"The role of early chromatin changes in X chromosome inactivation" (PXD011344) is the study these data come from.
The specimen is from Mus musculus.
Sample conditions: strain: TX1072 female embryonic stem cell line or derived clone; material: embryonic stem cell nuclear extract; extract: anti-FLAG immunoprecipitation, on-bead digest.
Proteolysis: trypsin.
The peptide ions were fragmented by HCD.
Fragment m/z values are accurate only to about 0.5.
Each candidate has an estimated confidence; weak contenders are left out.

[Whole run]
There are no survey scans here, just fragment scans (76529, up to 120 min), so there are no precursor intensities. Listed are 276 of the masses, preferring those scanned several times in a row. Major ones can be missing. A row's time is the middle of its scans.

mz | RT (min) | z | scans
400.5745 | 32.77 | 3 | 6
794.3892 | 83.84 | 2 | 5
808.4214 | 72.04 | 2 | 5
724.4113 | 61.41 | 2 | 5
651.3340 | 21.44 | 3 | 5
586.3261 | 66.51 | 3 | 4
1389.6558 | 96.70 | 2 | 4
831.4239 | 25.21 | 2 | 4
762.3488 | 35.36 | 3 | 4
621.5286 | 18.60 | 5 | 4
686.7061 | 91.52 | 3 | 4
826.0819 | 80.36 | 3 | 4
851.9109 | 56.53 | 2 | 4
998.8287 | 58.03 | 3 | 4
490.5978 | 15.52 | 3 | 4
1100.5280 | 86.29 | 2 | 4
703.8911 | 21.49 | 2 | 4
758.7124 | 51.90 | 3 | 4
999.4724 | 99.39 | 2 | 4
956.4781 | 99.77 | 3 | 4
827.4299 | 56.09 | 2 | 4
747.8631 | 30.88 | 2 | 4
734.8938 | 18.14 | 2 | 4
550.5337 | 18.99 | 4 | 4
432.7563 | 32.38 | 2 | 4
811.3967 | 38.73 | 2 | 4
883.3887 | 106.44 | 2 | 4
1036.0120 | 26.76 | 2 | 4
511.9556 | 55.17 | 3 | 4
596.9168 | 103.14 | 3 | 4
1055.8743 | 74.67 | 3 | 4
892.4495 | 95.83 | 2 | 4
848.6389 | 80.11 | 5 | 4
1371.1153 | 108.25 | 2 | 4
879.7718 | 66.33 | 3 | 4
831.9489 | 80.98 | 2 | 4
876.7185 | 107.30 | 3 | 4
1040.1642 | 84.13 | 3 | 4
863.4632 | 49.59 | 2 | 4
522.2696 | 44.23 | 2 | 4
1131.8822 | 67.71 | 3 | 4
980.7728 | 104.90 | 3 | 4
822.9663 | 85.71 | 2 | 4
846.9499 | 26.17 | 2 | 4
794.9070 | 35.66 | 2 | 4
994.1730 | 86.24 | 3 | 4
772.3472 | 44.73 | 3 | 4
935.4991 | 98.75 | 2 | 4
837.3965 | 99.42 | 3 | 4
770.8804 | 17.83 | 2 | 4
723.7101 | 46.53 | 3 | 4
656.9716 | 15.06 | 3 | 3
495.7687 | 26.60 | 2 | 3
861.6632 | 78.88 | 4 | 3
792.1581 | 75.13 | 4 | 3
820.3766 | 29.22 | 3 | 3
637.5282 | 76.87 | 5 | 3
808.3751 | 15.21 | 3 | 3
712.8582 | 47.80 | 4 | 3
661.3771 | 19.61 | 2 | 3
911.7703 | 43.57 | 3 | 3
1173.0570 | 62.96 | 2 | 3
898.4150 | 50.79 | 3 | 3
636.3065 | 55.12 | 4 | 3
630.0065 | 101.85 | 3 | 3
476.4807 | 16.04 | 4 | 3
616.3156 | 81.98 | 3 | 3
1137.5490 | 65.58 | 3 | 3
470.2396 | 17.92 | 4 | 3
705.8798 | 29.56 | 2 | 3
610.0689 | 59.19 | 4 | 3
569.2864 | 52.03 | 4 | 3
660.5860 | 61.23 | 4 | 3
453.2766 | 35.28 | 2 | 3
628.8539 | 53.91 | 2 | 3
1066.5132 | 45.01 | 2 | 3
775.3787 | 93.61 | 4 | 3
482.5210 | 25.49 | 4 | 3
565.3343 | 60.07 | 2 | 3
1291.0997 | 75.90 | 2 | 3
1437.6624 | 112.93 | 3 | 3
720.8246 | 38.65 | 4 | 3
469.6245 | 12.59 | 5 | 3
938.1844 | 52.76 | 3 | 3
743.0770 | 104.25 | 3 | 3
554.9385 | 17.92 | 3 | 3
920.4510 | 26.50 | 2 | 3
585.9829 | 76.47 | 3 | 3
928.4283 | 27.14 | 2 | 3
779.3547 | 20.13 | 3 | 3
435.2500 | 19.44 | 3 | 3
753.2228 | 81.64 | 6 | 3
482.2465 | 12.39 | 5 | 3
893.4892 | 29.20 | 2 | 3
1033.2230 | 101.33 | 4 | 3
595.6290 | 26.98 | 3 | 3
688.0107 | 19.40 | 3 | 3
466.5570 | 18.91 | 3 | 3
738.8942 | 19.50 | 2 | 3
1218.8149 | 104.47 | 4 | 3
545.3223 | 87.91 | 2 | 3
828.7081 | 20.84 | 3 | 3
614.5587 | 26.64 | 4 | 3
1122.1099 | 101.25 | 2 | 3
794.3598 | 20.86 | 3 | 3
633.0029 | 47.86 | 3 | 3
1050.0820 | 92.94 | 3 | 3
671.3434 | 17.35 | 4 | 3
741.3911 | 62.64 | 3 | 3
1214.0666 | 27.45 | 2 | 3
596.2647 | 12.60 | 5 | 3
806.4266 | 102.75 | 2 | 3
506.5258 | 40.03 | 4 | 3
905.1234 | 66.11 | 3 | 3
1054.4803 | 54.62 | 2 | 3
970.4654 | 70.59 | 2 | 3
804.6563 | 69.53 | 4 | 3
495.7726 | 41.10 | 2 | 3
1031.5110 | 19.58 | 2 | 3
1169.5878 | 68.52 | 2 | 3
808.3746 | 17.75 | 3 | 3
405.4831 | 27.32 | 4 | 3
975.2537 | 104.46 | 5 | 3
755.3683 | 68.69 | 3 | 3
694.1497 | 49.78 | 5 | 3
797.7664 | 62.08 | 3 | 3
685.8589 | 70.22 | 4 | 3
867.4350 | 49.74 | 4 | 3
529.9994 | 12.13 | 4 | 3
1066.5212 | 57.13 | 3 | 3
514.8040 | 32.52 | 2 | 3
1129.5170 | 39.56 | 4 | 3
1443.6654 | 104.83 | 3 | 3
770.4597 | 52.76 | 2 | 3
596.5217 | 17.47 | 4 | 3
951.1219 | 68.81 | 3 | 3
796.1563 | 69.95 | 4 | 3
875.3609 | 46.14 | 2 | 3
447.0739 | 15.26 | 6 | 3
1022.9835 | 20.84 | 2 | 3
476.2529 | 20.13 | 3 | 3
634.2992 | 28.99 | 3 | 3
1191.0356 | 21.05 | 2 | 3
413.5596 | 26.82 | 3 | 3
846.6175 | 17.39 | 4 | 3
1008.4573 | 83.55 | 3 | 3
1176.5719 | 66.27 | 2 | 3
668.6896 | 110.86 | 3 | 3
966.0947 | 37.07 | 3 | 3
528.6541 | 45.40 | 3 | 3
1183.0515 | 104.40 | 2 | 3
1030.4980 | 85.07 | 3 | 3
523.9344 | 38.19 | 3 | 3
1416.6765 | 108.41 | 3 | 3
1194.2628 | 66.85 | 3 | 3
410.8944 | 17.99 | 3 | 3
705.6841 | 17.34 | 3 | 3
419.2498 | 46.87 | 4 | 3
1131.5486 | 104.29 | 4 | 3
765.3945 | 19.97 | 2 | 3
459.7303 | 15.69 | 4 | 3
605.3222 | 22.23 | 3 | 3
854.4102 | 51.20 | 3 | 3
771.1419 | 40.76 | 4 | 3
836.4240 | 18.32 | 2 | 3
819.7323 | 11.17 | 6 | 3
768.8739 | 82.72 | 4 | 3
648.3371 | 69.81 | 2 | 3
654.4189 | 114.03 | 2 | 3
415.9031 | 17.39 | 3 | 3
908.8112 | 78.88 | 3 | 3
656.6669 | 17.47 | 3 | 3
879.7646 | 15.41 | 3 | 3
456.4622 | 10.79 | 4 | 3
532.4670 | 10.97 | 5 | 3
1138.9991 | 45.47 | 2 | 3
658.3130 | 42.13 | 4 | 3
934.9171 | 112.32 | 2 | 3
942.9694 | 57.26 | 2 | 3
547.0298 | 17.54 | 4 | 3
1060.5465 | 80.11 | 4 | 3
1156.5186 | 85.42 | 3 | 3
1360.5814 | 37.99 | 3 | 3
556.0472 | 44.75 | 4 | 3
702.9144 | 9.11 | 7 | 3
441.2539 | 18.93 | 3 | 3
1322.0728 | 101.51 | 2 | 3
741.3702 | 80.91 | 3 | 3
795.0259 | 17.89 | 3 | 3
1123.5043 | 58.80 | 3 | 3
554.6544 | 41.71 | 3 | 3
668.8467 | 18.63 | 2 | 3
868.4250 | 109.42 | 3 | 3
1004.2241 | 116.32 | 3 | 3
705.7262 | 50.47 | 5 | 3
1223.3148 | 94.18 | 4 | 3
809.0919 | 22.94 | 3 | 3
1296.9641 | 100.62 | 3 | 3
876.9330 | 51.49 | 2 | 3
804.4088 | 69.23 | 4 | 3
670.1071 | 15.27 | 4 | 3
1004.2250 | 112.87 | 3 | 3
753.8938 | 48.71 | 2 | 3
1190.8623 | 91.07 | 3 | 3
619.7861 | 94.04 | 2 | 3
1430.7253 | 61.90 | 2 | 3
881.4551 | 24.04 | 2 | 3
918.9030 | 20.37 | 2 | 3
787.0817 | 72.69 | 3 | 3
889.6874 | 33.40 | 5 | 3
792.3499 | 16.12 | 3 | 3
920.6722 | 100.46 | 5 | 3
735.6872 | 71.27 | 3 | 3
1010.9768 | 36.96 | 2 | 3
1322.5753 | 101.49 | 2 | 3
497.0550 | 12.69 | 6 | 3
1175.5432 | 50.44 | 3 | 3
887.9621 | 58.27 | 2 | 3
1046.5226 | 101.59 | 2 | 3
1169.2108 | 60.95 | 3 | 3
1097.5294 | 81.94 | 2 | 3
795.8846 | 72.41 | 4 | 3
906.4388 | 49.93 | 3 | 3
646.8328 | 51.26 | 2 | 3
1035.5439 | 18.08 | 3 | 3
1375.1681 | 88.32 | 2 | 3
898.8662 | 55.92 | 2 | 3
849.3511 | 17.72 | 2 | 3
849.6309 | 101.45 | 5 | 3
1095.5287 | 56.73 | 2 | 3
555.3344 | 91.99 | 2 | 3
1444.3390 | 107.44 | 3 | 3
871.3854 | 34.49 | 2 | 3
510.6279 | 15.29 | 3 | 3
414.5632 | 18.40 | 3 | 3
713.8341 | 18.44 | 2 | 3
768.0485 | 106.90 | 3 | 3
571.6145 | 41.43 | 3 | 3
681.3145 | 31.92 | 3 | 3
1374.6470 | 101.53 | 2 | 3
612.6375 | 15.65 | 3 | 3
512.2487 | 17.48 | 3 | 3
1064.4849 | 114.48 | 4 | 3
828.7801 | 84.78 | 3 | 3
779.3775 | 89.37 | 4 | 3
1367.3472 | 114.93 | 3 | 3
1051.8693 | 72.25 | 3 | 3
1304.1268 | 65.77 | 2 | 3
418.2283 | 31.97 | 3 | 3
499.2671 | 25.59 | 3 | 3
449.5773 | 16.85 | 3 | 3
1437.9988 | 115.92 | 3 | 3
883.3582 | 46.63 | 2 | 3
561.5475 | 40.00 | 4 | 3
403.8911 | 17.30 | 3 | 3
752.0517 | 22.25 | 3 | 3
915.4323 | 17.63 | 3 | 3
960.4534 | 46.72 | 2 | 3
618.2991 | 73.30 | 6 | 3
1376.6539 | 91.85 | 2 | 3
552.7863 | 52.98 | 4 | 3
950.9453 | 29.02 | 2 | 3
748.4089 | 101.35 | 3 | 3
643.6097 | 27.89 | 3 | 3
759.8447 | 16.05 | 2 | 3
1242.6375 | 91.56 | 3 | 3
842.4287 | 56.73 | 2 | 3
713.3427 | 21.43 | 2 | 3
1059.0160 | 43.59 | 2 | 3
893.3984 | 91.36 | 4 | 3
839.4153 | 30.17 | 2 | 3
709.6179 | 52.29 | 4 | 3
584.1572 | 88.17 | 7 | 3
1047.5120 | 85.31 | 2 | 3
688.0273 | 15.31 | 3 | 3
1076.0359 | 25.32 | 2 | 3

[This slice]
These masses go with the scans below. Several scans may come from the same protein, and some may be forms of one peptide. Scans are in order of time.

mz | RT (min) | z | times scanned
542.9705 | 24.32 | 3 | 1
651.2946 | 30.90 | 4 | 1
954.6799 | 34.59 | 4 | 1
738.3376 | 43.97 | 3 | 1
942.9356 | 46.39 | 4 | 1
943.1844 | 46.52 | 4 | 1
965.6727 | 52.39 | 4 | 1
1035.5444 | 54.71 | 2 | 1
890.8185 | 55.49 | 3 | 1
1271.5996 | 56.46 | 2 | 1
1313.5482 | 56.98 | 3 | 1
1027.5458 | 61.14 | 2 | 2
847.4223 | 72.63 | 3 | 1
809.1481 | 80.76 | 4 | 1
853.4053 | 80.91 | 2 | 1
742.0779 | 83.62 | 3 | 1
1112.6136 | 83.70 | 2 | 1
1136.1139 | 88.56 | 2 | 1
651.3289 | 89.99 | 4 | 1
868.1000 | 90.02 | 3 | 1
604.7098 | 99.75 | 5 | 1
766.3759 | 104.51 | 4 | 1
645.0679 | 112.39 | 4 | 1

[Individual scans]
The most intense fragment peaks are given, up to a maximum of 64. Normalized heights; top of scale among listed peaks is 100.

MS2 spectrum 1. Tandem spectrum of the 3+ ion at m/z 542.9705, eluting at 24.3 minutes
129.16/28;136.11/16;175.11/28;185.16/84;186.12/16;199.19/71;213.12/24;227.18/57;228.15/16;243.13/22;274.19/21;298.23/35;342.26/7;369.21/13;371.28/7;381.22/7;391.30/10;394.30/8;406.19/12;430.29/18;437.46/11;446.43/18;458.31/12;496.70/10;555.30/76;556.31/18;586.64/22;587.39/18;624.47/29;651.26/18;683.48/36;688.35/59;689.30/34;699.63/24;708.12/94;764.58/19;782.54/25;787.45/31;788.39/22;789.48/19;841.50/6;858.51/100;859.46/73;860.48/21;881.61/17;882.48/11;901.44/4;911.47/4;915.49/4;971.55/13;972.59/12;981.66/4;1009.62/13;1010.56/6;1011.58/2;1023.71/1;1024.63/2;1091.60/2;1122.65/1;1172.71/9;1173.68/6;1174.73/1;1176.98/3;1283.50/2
Candidate sequences:
  VINQYQVVKPPADR | near certain, 99%
Annotated peaks:
y12++: 708.12
a2: 185.16
y5: 555.30
y6: 683.48
y1: 175.11
y7: 782.54
b2: 213.12
y10++: 586.64
y13++: 764.58
y5 M+1: 556.31
y11++: 651.26
y8: 881.61
Imm-Y: 136.11
y9: 1009.62
y4: 458.31
y8 M+1: 882.48
y10: 1172.71
y6++: 342.26
y9 M+1: 1010.56
y10 M+1: 1173.68

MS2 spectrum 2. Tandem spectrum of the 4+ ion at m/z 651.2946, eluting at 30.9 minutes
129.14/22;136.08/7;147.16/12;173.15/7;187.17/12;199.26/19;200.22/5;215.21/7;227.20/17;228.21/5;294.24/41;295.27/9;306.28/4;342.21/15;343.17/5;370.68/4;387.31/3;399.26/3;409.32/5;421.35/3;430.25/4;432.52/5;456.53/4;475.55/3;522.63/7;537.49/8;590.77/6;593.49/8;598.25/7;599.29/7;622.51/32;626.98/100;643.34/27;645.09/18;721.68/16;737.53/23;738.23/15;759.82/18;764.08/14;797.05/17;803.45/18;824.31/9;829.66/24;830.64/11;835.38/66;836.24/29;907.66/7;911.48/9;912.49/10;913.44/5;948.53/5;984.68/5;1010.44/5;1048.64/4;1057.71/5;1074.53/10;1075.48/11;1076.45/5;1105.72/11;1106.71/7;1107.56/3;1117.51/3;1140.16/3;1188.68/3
Candidate sequences: not identified

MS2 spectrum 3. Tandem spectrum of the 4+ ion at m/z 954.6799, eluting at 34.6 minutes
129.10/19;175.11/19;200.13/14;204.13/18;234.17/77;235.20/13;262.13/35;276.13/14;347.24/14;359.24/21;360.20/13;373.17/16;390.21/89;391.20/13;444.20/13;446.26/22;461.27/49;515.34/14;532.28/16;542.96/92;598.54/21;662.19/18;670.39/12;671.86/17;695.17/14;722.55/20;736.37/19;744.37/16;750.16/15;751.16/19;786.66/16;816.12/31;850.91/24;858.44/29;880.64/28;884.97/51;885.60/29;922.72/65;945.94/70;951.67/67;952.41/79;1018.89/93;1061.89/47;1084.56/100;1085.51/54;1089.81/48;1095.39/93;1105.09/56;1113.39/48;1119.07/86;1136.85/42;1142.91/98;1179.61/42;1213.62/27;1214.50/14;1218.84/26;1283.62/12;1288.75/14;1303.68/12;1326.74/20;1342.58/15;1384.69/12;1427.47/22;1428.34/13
Candidate sequences:
  NFQAATESISNSENIHN[Deamidated]GSLEQTEEPETSSHSPSR | toss-up, 40%
  NFQAATESISNSEN[Deamidated]IHNGSLEQTEEPETSSHSPSR | long shot, 20%
  NFQAATESISNSENIHNGSLEQTEEPETSSHSPSR via the M+1 peak | long shot, 15%
  NFQAATESISNSENIHNGSLEQ[Deamidated]TEEPETSSHSPSR | long shot, 10%
  another sequence or form | long shot, 15%
Annotated peaks, assuming the first:
y10: 1084.56
y32+++: 1142.91
y28+++: 1018.89
y10++: 542.96
b3: 390.21
y26+++: 952.41
a2: 234.17
y10 M+1: 1085.51
b4: 461.27
y29+++: 1061.89
y2 or b2: 262.13
y8: 858.44
y11: 1213.62
y15++: 850.91
y4: 446.26
y26++: 1427.47
y3: 359.24
y13++: 722.55
y1: 175.11
y12++: 671.86
b5: 532.28
b7-H2O: 744.37
y14++: 786.66
b3-NH3: 373.17
y12: 1342.58
y11 M+1: 1214.50
b5-NH3: 515.34
b4-NH3: 444.20
b3 M+1: 391.20
y23++: 1283.62
y6: 670.39

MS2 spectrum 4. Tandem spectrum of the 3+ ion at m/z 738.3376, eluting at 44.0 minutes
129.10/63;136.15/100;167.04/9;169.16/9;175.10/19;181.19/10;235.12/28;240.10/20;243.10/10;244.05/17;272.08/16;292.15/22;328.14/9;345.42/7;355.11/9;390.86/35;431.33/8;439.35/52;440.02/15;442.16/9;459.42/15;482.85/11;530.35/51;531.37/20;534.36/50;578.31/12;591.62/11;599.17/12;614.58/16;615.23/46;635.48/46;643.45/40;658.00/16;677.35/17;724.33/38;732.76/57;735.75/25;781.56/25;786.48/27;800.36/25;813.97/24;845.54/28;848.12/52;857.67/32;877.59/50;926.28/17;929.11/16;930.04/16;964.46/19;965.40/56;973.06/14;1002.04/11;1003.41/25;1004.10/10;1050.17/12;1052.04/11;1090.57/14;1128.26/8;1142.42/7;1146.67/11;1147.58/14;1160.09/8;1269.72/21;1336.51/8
Candidate sequences:
  [Gln->pyro-Glu]-QMEKDETVSDCSPHIANIGR | near certain, 99%
Annotated peaks:
p-H2O+++: 732.76
y8++: 439.35
y5: 530.35
y8: 877.59
y10++: 534.36
y12++: 635.48
b5: 615.23
y6: 643.45
y7++: 390.86
y16++: 857.67
b7: 845.54
y15++: 800.36
y14++: 735.75
y12: 1269.72
y5 M+1: 531.37
y9: 964.46
y1: 175.10
y18+++: 658.00
y4: 459.42
y9++: 482.85
b10: 1146.67
b2: 243.10
b3-NH3: 355.11
b12: 1336.51
y3: 345.42

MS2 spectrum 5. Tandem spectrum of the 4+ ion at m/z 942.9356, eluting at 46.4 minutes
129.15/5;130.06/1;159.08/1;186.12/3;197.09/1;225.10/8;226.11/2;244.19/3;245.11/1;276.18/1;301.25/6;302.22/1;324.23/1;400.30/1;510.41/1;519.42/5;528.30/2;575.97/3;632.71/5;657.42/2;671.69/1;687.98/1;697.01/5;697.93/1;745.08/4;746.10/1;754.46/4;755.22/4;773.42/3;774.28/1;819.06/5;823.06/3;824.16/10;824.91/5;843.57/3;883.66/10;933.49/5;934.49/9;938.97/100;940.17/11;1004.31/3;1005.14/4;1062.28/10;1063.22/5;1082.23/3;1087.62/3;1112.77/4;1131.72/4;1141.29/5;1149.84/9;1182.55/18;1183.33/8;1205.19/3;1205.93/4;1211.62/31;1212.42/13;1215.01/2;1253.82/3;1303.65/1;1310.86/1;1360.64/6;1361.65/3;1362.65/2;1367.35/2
Candidate sequences:
  HSVSNGPRSDLIEDEELEDTGKGSEDEWEQVGPK | near certain, 99%
Annotated peaks:
y33+++: 1211.62
y32+++: 1182.55
b19++: 1062.28
b16++: 883.66
y15++: 824.16
b2: 225.10
y3: 301.25
y12: 1360.64
b21++: 1141.29
y1-H2O: 129.15
b10++: 519.42
b13++: 697.01
b15++: 819.06
y13++: 745.08
b14++: 754.46
b20++: 1112.77
y20++: 1131.72
y12 M+1: 1361.65
y2: 244.19
y7: 843.57
y9: 1087.62
y14++: 773.42
b22++: 1205.19
y22++: 1253.82
b11++: 575.97
y6: 657.42
b3: 324.23

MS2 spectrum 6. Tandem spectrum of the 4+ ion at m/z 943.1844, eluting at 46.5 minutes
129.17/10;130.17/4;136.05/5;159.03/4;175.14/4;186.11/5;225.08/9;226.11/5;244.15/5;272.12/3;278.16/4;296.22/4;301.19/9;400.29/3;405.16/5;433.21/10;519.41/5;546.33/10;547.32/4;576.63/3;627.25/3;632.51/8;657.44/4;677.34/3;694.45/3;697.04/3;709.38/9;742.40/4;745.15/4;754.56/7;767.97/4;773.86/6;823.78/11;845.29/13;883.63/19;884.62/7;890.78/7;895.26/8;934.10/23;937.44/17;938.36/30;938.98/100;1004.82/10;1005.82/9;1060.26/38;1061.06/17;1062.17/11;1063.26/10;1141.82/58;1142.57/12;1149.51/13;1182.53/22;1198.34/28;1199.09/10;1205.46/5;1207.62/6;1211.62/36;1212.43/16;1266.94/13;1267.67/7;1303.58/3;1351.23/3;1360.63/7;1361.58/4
Candidate sequences:
  HSVSNGPRSDLIEDEELEDTGKGSEDEWEQVGPK via the M+1 peak | likely, 75%
  HSVSN[Deamidated]GPRSDLIEDEELEDTGKGSEDEWEQVGPK | long shot, 5%
  another sequence or form | long shot, 20%
Either deamidation, or the instrument picked a heavier isotope.
Annotated peaks, assuming the first:
y33+++: 1211.62
y32+++: 1182.53
b16++: 883.63
y31+++: 1149.51
y15++: 823.78
y1-H2O: 129.17
b18++: 1004.82
b2: 225.08
y3: 301.19
b12++: 632.51
y12: 1360.63
y2: 244.15
b10++: 519.41
y12 M+1: 1361.58
Imm-W: 159.03
y6: 657.44
a3: 296.22
y11: 1303.58
b13++: 697.04
y4: 400.29

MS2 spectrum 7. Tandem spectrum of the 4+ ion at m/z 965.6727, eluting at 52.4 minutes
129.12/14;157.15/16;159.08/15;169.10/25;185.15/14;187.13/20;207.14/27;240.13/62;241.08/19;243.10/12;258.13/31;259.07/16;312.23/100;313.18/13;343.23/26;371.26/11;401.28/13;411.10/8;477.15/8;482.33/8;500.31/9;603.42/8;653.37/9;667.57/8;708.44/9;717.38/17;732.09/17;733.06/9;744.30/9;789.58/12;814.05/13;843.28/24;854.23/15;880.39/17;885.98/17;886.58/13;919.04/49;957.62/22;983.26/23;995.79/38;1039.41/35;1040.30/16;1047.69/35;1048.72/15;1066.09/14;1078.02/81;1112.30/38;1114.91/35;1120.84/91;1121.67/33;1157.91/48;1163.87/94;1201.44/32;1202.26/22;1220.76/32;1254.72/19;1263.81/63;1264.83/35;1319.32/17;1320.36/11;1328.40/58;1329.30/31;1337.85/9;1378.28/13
Candidate sequences:
  VSALEEDMDDVESSEEEEEEDEKLERVPSPDHR via the M+1 peak | very likely, 85%
  another sequence or form | long shot, 15%
Annotated peaks:
y2: 312.23
y29+++: 1163.87
y28+++: 1120.84
y21++ or b22++: 1263.81
b3-H2O: 240.13
y22++: 1328.40
y23+++: 919.04
y25+++: 995.79
y18++: 1112.30
y26+++: 1039.41
y17++: 1047.69
y30+++: 1201.44
b3: 258.13
a4: 343.23
b2-H2O: 169.10
y16++: 983.26
b2: 187.13
y21-H2O++ or b22-H2O++: 1254.72
y12++: 732.09
y22+++: 885.98
y22-H2O++ or b23-NH3++: 1319.32
y14++: 854.23
a2: 159.08
y20+++: 814.05
b4: 371.26
y6: 708.44
b7: 744.30
b5: 500.31
y11++ or b12++: 667.57
y10++: 603.42

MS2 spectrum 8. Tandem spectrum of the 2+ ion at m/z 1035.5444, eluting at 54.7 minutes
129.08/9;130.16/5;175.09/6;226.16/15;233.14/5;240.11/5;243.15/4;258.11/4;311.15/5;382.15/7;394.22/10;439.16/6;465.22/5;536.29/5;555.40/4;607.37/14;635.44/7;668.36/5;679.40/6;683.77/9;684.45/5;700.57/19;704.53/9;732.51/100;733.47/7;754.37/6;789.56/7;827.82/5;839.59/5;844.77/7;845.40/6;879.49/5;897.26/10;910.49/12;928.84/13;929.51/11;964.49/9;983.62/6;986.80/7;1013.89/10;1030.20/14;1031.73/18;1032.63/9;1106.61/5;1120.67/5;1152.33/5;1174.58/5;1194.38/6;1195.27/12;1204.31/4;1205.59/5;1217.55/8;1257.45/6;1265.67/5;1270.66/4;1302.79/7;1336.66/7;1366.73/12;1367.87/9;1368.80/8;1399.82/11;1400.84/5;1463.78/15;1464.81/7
Candidate sequences:
  AAAPAPQPPPGPAASPGSLLM[Oxidation]R | very likely, 90%
Annotated peaks:
y15++: 732.51
y15: 1463.78
b7: 607.37
y19++: 928.84
y14: 1366.73
b8: 704.53
y14 M+1: 1367.87
y20++: 964.49
y14++: 683.77
b5: 382.15
y15 M+1: 1464.81
y7: 789.56
y1: 175.09
b13-NH3: 1106.61
b4: 311.15

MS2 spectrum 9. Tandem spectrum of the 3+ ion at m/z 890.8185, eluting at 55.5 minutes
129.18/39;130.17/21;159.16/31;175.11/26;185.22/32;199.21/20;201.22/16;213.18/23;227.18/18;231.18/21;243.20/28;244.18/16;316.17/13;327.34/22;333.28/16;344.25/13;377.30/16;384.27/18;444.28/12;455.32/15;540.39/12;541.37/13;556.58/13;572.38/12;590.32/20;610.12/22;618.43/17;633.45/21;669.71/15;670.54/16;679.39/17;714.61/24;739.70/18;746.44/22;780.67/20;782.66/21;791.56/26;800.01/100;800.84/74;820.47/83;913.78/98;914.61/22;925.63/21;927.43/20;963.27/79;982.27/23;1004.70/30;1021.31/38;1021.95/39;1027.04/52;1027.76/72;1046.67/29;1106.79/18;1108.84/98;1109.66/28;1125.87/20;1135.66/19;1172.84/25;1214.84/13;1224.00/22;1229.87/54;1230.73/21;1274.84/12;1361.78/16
Against scan 1, this peptide measures about 1043.54 Da heavier. The peaks in common include scan 1's b2 and y1. Moved by the same mass, divided by the ion's charge: that scan's y10++ to 1108.84 (y18++ here), y11++ to 1172.84 (y19++ here), y12++ to 1229.87 (y20++ here).
Candidate sequences:
  VINQYQVVKPPADRTAYLLYYR | near certain, 99%
Annotated peaks:
y13++: 800.01
y15++: 913.78
y18++: 1108.84
y20+++: 820.47
y16++: 963.27
y20++: 1229.87
y17++: 1027.04
a2: 185.22
y1: 175.11
y19++: 1172.84
b2: 213.18
y9++: 610.12
b3: 327.34
b6: 746.44
b8-NH3: 927.43
a5: 590.32
y18+++: 739.70
b5: 618.43
b12++: 669.71
b4: 455.32

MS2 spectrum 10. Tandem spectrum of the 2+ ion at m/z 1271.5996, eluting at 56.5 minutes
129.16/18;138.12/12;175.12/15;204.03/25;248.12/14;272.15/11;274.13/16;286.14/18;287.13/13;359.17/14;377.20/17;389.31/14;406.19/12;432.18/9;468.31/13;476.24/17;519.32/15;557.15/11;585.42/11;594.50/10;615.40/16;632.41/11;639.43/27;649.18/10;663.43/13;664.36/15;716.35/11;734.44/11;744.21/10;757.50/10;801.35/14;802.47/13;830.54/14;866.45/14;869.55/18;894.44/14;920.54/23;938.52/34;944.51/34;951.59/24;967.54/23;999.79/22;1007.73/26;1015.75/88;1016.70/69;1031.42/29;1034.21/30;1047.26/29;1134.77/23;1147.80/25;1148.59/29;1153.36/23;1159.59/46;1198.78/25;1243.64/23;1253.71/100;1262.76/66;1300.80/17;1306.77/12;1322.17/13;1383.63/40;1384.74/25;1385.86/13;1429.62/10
Candidate sequences:
  SWASLFHDSKPSASSPM[Oxidation]AYVETK | near certain, 98%
Annotated peaks:
p-H2O++: 1262.76
b10: 1159.59
y13: 1383.63
b8: 944.51
b19++: 1034.21
b9: 1031.42
y5: 639.43
y13 M+1: 1384.74
b22++: 1198.78
y18++: 999.79
y1-H2O: 129.16
y3: 377.20
y4: 476.24
b2: 274.13
a6: 664.36
y2: 248.12
a7: 801.35
y3-H2O: 359.17
b4: 432.18

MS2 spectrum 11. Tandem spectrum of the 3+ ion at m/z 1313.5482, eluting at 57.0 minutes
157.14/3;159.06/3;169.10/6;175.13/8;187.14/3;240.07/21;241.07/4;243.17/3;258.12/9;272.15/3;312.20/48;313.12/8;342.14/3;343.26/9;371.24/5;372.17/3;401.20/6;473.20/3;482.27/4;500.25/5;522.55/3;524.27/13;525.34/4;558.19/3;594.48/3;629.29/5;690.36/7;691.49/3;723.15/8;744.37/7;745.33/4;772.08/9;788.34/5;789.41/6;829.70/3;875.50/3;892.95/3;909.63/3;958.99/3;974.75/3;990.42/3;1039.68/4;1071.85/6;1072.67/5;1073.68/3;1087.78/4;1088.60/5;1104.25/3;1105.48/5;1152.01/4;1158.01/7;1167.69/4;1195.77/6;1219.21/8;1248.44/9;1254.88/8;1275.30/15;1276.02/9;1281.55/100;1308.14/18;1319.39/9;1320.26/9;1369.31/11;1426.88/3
Candidate sequences:
  VSALEEDMDDVESSEEEEEEDEKLERVPS[Phospho]PDHR | near certain, 98%
Annotated peaks:
y2: 312.20
b3-H2O: 240.07
y4: 524.27
y22-H3PO4++ or b23-NH3++: 1319.39
a4: 343.26
b3: 258.12
y12++: 772.08
y31-H3PO4+++: 1219.21
y1: 175.13
y12-H3PO4++: 723.15
y6-H3PO4: 690.36
b7: 744.37
b2-H2O: 169.10
y7-H3PO4: 789.41
y6: 788.34
b10: 1105.48
b5: 500.25
b4: 371.24
b6: 629.29
y19-H3PO4++: 1167.69
b5-H2O: 482.27
y4 M+1: 525.34
y18++: 1152.01
b7 M+1: 745.33
y6-H3PO4 M+1: 691.49
y10-H3PO4++: 594.48
b9: 990.42
y8-H3PO4++: 473.20
b8: 875.50
b2: 187.14
a2: 159.06
y15-H3PO4++: 909.63

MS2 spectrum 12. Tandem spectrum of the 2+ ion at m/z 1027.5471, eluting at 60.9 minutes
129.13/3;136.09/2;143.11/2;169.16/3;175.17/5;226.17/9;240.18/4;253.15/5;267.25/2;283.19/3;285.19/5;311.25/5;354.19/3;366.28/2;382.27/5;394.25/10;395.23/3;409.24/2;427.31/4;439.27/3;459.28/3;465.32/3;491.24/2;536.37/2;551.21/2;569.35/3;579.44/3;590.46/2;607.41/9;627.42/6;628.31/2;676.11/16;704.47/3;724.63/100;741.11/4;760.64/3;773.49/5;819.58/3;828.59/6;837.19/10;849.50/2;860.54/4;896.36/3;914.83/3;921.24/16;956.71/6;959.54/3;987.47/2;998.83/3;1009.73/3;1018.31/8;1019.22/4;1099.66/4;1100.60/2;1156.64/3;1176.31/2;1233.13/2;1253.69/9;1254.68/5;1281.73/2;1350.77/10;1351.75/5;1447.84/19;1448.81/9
Against scan 8, the neutral mass is about 15.99 Da lighter. The peaks in common include that scan's b4, b5, b7, b8 and y1. Moved by the same mass, divided by the ion's charge: scan 8's y14 to 1350.77, y14++ to 676.11, y15 to 1447.84, y15++ to 724.63, y19++ to 921.24.
Candidate sequences:
  AAAPAPQPPPGPAASPGSLLMR | near certain, 99%
Annotated peaks:
y15++: 724.63
y15: 1447.84
y19++: 921.24
y14++: 676.11
y14: 1350.77
y17++: 837.19
y15 M+1: 1448.81
b7: 607.41
y13: 1253.69
y20++: 956.71
y13++: 627.42
b5: 382.27
y14 M+1: 1351.75
y1: 175.17
y13 M+1: 1254.68
b4: 311.25
y11: 1099.66
y8: 860.54
b8: 704.47
y12: 1156.64
a5: 354.19
a7: 579.44
a4: 283.19
b2: 143.11
b7-NH3: 590.46
b15: 1281.73
y11 M+1: 1100.60

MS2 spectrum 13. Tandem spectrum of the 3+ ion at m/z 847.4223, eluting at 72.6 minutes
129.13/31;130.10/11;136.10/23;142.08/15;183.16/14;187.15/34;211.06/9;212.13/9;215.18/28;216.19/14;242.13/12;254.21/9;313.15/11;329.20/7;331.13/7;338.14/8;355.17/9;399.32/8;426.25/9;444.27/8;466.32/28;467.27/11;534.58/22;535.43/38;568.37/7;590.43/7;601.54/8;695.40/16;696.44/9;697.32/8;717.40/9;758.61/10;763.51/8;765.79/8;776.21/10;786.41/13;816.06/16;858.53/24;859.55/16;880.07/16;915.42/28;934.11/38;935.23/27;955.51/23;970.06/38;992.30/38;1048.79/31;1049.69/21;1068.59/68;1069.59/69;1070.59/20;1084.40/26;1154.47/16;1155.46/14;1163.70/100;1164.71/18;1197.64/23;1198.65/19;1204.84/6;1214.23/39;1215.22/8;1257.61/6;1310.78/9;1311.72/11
Candidate sequences:
  LTGTAIDCYKYLEPLYN[Deamidated]DYRK | toss-up, 40%
  LTGTAIDCYKYLEPLYNDYRK via the M+1 peak | long shot, 10%
  another sequence or form | toss-up, 50%
Either deamidation, or the instrument picked a heavier isotope.
Annotated peaks, assuming the first:
y19++: 1163.70
y8: 1069.59
y20++: 1214.23
y8++ or y12+++: 535.43
y15++: 992.30
a2: 187.15
y1-H2O: 129.13
y16++: 1048.79
b2: 215.18
y3: 466.32
y17++: 1084.40
y7-NH3: 955.51
Imm-Y: 136.10
b20++: 1197.64
y8 M+1: 1070.59
y3 M+1: 467.27
y10: 1311.72
b14-H2O++ or y19+++: 776.21
b4-H2O: 355.17
b5-H2O: 426.25
b3-H2O: 254.21
b5: 444.27

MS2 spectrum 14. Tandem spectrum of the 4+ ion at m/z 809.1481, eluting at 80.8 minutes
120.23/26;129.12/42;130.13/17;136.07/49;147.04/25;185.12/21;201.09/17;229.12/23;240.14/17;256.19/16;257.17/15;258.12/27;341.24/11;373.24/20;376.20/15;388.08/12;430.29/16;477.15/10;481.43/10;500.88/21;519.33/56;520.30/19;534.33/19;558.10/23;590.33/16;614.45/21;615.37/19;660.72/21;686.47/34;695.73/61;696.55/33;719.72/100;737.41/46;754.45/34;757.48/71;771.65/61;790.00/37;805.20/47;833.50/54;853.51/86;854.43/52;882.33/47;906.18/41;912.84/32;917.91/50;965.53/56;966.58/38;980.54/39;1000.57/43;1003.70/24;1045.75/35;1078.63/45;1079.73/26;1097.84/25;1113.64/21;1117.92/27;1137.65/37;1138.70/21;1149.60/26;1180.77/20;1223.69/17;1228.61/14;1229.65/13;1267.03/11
Candidate sequences:
  DRFDGYVFLDNKGQEYHAIVEFAPFQK | near certain, 99%
Annotated peaks:
b18+++: 719.72
b7: 853.51
b17+++: 695.73
y4: 519.33
y8: 965.53
b21+++: 833.50
b7 M+1: 854.43
Imm-Y: 136.07
y15++ or b22+++: 882.33
y6: 737.41
y9: 1078.63
b8: 1000.57
y1-H2O: 129.12
b23+++: 906.18
y8 M+1: 966.58
y13++: 790.00
b6: 754.45
y19++: 1117.92
y2-NH3: 258.12
y9 M+1: 1079.73
Imm-F: 120.23
y10: 1149.60
y1: 147.04
y17++: 1003.70
b8++: 500.88
b9: 1113.64
y4 M+1: 520.30
b4: 534.33
y5: 590.33
b10: 1228.61
b10 M+1: 1229.65

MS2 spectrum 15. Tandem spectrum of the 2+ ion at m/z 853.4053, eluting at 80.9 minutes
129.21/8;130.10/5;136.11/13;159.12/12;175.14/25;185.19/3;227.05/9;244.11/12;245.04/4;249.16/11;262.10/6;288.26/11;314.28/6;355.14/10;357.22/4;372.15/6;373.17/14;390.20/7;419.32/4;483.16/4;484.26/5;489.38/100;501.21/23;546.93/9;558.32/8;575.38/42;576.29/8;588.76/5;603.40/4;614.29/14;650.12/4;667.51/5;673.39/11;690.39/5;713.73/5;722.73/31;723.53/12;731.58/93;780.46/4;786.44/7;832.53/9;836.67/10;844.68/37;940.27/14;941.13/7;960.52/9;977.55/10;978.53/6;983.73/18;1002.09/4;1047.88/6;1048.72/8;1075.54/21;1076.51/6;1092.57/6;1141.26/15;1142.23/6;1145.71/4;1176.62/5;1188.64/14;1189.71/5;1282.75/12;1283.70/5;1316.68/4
Candidate sequences:
  [Acetyl]-SDQQLDCALDLMRR | near certain, 99%
Annotated peaks:
y8++: 489.38
y12++: 731.58
y4: 575.38
p-H2O++: 844.68
y1: 175.14
b4: 501.21
y9-NH3: 1075.54
b3: 373.17
b5: 614.29
y10-NH3: 1188.64
y5-NH3: 673.39
b3-H2O: 355.14
y8: 977.55
y9++: 546.93
y8-NH3: 960.52
b2-H2O: 227.05
y4 M+1: 576.29
y4-NH3: 558.32
y6-NH3: 786.44
y8 M+1: 978.53
y9-NH3 M+1: 1076.51
y9: 1092.57
y2-NH3: 314.28
y11++: 667.51
b1: 130.10
b4-NH3: 484.26
y5: 690.39
y10-NH3 M+1: 1189.71
y10++: 603.40
b4-H2O: 483.16
y11-NH3: 1316.68

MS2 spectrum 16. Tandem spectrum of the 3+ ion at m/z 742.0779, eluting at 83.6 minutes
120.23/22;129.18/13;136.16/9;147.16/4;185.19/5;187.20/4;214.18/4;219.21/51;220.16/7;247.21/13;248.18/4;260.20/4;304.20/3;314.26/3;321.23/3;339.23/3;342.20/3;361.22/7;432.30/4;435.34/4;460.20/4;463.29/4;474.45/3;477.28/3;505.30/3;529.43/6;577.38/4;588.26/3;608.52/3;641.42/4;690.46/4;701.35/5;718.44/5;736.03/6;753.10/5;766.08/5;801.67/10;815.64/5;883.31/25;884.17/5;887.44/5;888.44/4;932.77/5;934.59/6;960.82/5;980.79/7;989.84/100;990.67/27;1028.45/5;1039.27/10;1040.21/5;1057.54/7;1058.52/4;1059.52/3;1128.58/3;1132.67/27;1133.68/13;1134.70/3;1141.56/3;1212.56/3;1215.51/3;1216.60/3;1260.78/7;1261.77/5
Candidate sequences:
  FVGGVYGGNIKPTPFLCLTLK | near certain, 99%
Annotated peaks:
y19++: 989.84
a2: 219.21
y10: 1132.67
y16++: 883.31
Imm-F: 120.23
b2: 247.21
y1-H2O: 129.18
y10 M+1: 1133.68
y15++: 801.67
y20++: 1039.27
Imm-Y: 136.16
y11: 1260.78
y8: 934.59
y11 M+1: 1261.77
b5: 460.20
y2: 260.20
y1: 147.16
y6: 690.46
y5: 577.38
a5: 432.30
y4: 474.45
b3: 304.20

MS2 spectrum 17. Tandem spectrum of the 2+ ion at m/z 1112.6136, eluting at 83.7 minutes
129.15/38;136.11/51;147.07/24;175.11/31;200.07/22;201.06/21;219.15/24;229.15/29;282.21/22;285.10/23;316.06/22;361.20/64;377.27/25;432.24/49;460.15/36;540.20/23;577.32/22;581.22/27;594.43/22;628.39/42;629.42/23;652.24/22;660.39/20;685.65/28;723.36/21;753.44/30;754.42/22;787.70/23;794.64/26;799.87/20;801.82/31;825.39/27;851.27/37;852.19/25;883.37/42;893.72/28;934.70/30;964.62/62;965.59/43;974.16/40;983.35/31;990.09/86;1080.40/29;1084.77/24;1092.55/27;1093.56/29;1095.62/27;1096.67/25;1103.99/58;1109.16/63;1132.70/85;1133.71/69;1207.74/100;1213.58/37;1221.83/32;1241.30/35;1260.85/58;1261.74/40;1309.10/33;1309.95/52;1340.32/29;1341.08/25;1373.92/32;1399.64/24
The same neutral mass as scan 16, at another charge and at about the same time. Recurring here: that scan's b5, y1, y5, y8, y10, y11, y15++ and y16++.
Candidate sequences:
  FVGGVYGGNIKPTPFLCLTLK | near certain, 99%
Annotated peaks:
y10: 1132.70
y10 M+1: 1133.71
y3 or b4: 361.20
b10: 964.62
y11: 1260.85
p-H2O++: 1103.99
Imm-Y: 136.11
b10 M+1: 965.59
y16++: 883.37
y11 M+1: 1261.74
y1-H2O: 129.15
b9: 851.27
b5: 460.15
y12: 1373.92
y15++: 801.82
y8: 934.70
b2-H2O: 229.15
b11: 1092.55
b9 M+1: 852.19
y1: 147.07
a2: 219.15
a7: 652.24
y5: 577.32

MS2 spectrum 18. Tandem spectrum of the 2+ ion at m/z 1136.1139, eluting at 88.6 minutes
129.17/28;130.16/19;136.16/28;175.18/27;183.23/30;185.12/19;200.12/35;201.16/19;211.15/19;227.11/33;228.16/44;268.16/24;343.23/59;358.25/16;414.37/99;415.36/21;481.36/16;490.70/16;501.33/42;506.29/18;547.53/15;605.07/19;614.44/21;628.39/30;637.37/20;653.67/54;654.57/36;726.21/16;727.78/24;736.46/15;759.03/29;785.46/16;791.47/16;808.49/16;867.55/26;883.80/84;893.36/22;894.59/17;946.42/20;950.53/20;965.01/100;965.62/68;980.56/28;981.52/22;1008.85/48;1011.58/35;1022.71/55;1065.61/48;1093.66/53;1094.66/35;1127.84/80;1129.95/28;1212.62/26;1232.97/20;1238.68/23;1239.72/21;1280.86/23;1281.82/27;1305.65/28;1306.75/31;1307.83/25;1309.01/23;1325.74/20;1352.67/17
Candidate sequences:
  NIDYPVDLEISRELLSPGIK | very likely, 90%
Annotated peaks:
y17++: 965.01
y4: 414.37
y16++: 883.80
b3: 343.23
y18++: 1022.71
b2: 228.16
y5: 501.33
a2: 200.12
y1-H2O: 129.17
Imm-Y: 136.16
y11: 1212.62
y4 M+1: 415.36
y6: 614.44
b2-NH3: 211.15
b4: 506.29
y14++: 785.46

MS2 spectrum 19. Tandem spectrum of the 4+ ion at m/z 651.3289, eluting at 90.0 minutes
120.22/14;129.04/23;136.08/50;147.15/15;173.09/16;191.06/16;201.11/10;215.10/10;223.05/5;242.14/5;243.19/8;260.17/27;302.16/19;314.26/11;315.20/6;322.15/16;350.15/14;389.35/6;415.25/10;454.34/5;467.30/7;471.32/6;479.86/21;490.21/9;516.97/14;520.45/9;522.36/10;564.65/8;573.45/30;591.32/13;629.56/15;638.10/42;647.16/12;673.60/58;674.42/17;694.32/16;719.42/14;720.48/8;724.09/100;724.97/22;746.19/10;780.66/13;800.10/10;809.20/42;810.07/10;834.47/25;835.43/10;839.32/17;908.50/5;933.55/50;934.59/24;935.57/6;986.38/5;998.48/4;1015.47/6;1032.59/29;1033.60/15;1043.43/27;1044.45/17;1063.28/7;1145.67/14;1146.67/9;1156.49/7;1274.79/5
Candidate sequences:
  YWKEECFGLTAELVVDKAMELK | near certain, 99%
Annotated peaks:
y13++: 724.09
y12++: 673.60
y8: 933.55
Imm-Y: 136.08
y15++: 809.20
y11++: 638.10
y10++: 573.45
y9: 1032.59
b8: 1043.43
y2: 260.17
y7: 834.47
y8 M+1: 934.59
y1-H2O: 129.04
b6: 839.32
b8 M+1: 1044.45
a2: 322.15
b10++ or y11-NH3++: 629.56
y1: 147.15
y9 M+1: 1033.60
Imm-F: 120.22
b2: 350.15
y9++: 516.97
y6: 719.42
y10: 1145.67
y14++: 780.66
y5: 591.32
p-H2O++++: 647.16
y15-H2O++: 800.10
b8++: 522.36
y10 M+1: 1146.67
y6 M+1: 720.48
y2-NH3: 243.19
y8++: 467.30
b9: 1156.49
y19++: 1063.28
y3: 389.35
b7: 986.38
y11: 1274.79
y2-H2O: 242.14
y18++: 998.48

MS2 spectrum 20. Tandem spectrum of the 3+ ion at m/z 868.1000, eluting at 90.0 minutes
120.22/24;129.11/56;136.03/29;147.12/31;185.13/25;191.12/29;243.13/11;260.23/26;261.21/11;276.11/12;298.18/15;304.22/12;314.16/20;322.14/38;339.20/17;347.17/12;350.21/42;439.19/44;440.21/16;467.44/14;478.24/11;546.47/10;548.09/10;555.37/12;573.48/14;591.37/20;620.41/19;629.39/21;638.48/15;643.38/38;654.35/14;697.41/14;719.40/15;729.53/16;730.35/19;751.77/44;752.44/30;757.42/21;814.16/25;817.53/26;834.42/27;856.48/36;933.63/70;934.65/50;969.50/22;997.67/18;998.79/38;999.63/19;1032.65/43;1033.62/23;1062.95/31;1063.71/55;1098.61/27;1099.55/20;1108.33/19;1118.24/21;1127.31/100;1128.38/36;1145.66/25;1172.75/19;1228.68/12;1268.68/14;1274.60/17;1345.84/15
The same neutral mass as scan 19, at another charge and at about the same time. Recurring here: scan 19's y7, y8, y8++, y9, y10, y11, y18++ and y19++.
Candidate sequences:
  YWKEECFGLTAELVVDKAMELK | near certain, 98%
Annotated peaks:
y20++: 1127.31
y8: 933.63
y1-H2O: 129.11
y8 M+1: 934.65
y20+++: 751.77
y9: 1032.65
b2: 350.21
a2: 322.14
y18++: 998.79
y19++: 1062.95
y1: 147.12
Imm-Y: 136.03
y7: 834.42
b19-H2O++: 1098.61
y7-NH3: 817.53
y2: 260.23
y10: 1145.66
Imm-F: 120.22
y9 M+1: 1033.62
b7-NH3: 969.50
y20-H2O++: 1118.24
y5: 591.37
b17-H2O++: 997.67
y11: 1274.60
b12++: 729.53
y6: 719.40
y12: 1345.84
y8++: 467.44
b4++: 304.22
b21++: 1228.68
b3: 478.24

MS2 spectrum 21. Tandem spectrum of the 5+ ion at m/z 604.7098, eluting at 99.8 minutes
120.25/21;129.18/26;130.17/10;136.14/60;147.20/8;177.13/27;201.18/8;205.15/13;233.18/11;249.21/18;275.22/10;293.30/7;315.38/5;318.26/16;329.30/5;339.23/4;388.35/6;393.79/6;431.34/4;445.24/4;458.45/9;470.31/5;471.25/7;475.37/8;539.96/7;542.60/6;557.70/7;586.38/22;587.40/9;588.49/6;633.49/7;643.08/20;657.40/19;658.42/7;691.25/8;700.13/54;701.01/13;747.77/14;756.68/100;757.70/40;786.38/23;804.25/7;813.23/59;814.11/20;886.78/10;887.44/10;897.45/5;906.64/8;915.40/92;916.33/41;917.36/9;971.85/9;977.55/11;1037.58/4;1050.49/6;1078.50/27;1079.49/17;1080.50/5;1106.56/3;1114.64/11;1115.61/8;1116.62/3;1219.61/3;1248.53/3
Candidate sequences:
  GRQEDAEEYLGFILNGLHEEMLSLKK | near certain, 99%
Annotated peaks:
y13++: 756.68
b8: 915.40
Imm-Y: 136.14
y14++: 813.23
y12++: 700.13
b8 M+1: 916.33
b9: 1078.50
y1-H2O: 129.18
b7: 786.38
b5: 586.38
Imm-F: 120.25
y11++: 643.08
b6: 657.40
b9 M+1: 1079.49
y9: 1114.64
y8: 977.55
y2: 275.22
y15++: 886.78
y17++: 971.85
b8++: 458.45
b5 M+1: 587.40
y4: 475.37
y1: 147.20
y9 M+1: 1115.61
b6 M+1: 658.42
b9++: 539.96
b4: 471.25
y3: 388.35
b7++: 393.79
a9: 1050.49
b6++: 329.30
b11: 1248.53

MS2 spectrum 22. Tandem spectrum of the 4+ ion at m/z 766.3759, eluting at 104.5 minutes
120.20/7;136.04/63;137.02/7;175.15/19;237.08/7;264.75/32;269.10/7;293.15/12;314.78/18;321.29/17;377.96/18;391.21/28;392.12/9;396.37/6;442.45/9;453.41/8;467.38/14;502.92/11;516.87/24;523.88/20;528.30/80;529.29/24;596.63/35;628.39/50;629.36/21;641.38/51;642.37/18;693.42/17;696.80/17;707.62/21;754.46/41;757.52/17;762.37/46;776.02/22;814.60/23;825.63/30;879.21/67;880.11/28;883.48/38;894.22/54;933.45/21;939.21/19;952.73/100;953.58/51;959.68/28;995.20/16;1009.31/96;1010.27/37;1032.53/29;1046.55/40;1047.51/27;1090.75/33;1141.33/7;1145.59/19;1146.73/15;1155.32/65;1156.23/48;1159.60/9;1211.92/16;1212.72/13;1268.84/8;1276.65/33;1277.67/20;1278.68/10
Candidate sequences:
  SQNRNGEFVLMHVDEFIYELLHSER | near certain, 99%
Annotated peaks:
b16++: 952.73
b17++: 1009.31
y4: 528.30
b15++: 879.21
b19++: 1155.32
Imm-Y: 136.04
y14++: 894.22
y5: 641.38
y6: 754.46
y8: 1046.55
y7: 883.48
y14+++: 596.63
b11: 1276.65
b18++: 1090.75
y4++: 264.75
y13++: 825.63
b9: 1032.53
y15++: 959.68
y3: 391.21
y8 M+1: 1047.51
b9++: 516.87
y4 M+1: 529.29
b14++: 814.60
y12++: 776.02
b8: 933.45
b12++: 707.62
b11 M+1: 1277.67
y8++: 523.88
b10: 1145.59
y1: 175.15
y6++: 377.96
y5 M+1: 642.37
y5++: 321.29
b20++: 1211.92
b10 M+1: 1146.73
b8++: 467.38
y3 M+1: 392.12
y7++: 442.45
y9: 1159.60
Imm-F: 120.20

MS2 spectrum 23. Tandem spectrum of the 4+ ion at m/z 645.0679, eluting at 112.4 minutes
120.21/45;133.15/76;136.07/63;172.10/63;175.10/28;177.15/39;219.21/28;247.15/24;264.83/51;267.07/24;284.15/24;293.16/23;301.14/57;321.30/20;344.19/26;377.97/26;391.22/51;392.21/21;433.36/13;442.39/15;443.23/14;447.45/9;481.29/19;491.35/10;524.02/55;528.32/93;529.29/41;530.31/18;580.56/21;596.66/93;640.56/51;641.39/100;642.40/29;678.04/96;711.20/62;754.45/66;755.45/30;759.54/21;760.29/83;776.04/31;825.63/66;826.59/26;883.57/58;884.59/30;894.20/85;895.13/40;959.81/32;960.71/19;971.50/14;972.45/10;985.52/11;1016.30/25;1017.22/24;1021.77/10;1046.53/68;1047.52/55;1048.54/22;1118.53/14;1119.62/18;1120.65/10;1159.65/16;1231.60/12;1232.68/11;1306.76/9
Compared with scan 22, this peptide measures about 485.23 Da lighter. The peaks in common include scan 22's y8, y8++, y9, y12++, y13++, y14++, y14+++ and y15++.
Candidate sequences:
  NGEFVLMHVDEFIYELLHSER | near certain, 99%
Annotated peaks:
y5: 641.39
y16+++: 678.04
y14+++: 596.66
y4: 528.32
y14++: 894.20
y8: 1046.53
y6: 754.45
y13++: 825.63
Imm-Y: 136.07
b2: 172.10
y7: 883.57
b3: 301.14
y8++: 524.02
y8 M+1: 1047.52
y3: 391.22
p-H2O++++: 640.56
y4++: 264.83
Imm-F: 120.21
y4 M+1: 529.29
y15++: 959.81
y12++: 776.04
y6 M+1: 755.45
y7 M+1: 884.59
y1: 175.10
y6++: 377.97
y16++: 1016.30
b3-NH3: 284.15
y9++: 580.56
y5++: 321.30
y9: 1159.65
y7++: 442.39
y10: 1306.76

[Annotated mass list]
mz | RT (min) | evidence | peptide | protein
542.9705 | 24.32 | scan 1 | VINQYQVVKPPADR | Usp10
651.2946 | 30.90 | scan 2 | not assigned | -
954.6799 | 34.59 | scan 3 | NFQAATESISNSENIHN[Deamidated]GSLEQTEEPETSSHSPSR (modification uncertain) | Fam193a
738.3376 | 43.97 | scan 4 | [Gln->pyro-Glu]-QMEKDETVSDCSPHIANIGR | Capzb
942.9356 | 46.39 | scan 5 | HSVSNGPRSDLIEDEELEDTGKGSEDEWEQVGPK | Usp10
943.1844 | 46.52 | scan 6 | HSVSNGPRSDLIEDEELEDTGKGSEDEWEQVGPK via the M+1 peak (uncertain) | Usp10
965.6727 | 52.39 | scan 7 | VSALEEDMDDVESSEEEEEEDEKLERVPSPDHR via the M+1 peak | Prpf38a
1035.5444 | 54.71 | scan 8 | AAAPAPQPPPGPAASPGSLLM[Oxidation]R | Trim71
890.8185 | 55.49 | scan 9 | VINQYQVVKPPADRTAYLLYYR | Usp10
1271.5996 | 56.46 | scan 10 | SWASLFHDSKPSASSPM[Oxidation]AYVETK | Usp10
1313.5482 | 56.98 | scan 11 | VSALEEDMDDVESSEEEEEEDEKLERVPS[Phospho]PDHR | Prpf38a
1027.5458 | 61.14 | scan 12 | AAAPAPQPPPGPAASPGSLLMR | Trim71
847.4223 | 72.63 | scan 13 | LTGTAIDCYKYLEPLYN[Deamidated]DYRK (only a guess) | Prpf38a, if the peptide is right
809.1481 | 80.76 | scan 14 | DRFDGYVFLDNKGQEYHAIVEFAPFQK | Upf3b
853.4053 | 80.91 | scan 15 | [Acetyl]-SDQQLDCALDLMRR | Capzb
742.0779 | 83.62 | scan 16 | FVGGVYGGNIKPTPFLCLTLK | Prpf38a
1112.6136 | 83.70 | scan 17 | FVGGVYGGNIKPTPFLCLTLK | Prpf38a
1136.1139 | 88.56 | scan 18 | NIDYPVDLEISRELLSPGIK | Usp10
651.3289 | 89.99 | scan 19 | YWKEECFGLTAELVVDKAMELK | Prpf38a
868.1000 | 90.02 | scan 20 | YWKEECFGLTAELVVDKAMELK | Prpf38a
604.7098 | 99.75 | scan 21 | GRQEDAEEYLGFILNGLHEEMLSLKK | Usp10
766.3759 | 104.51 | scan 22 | SQNRNGEFVLMHVDEFIYELLHSER | Prpf38a
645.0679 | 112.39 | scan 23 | NGEFVLMHVDEFIYELLHSER | Prpf38a

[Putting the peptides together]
- Scans 1, 5, 6, 9, 10, 18 and 21: 6 peptides of Ubiquitin carboxyl-terminal hydrolase 10 (Usp10, P52479). These scans cover residues 335-357, 513-538, 547-580, 697-716 and 766-787 of its 792 residues.
- Scans 4 and 15: 2 peptides of F-actin-capping protein subunit beta (Capzb, P47757). These scans cover residues 2-15 and 196-215 of its 277 residues.
- Scans 7, 11, 16, 17, 19, 20, 22 and 23: 5 peptides of Pre-mRNA-splicing factor 38A (Prpf38a, Q4FK66). These scans cover residues 34-76, 132-156 and 181-213 of its 312 residues. Scan 13 may belong here too.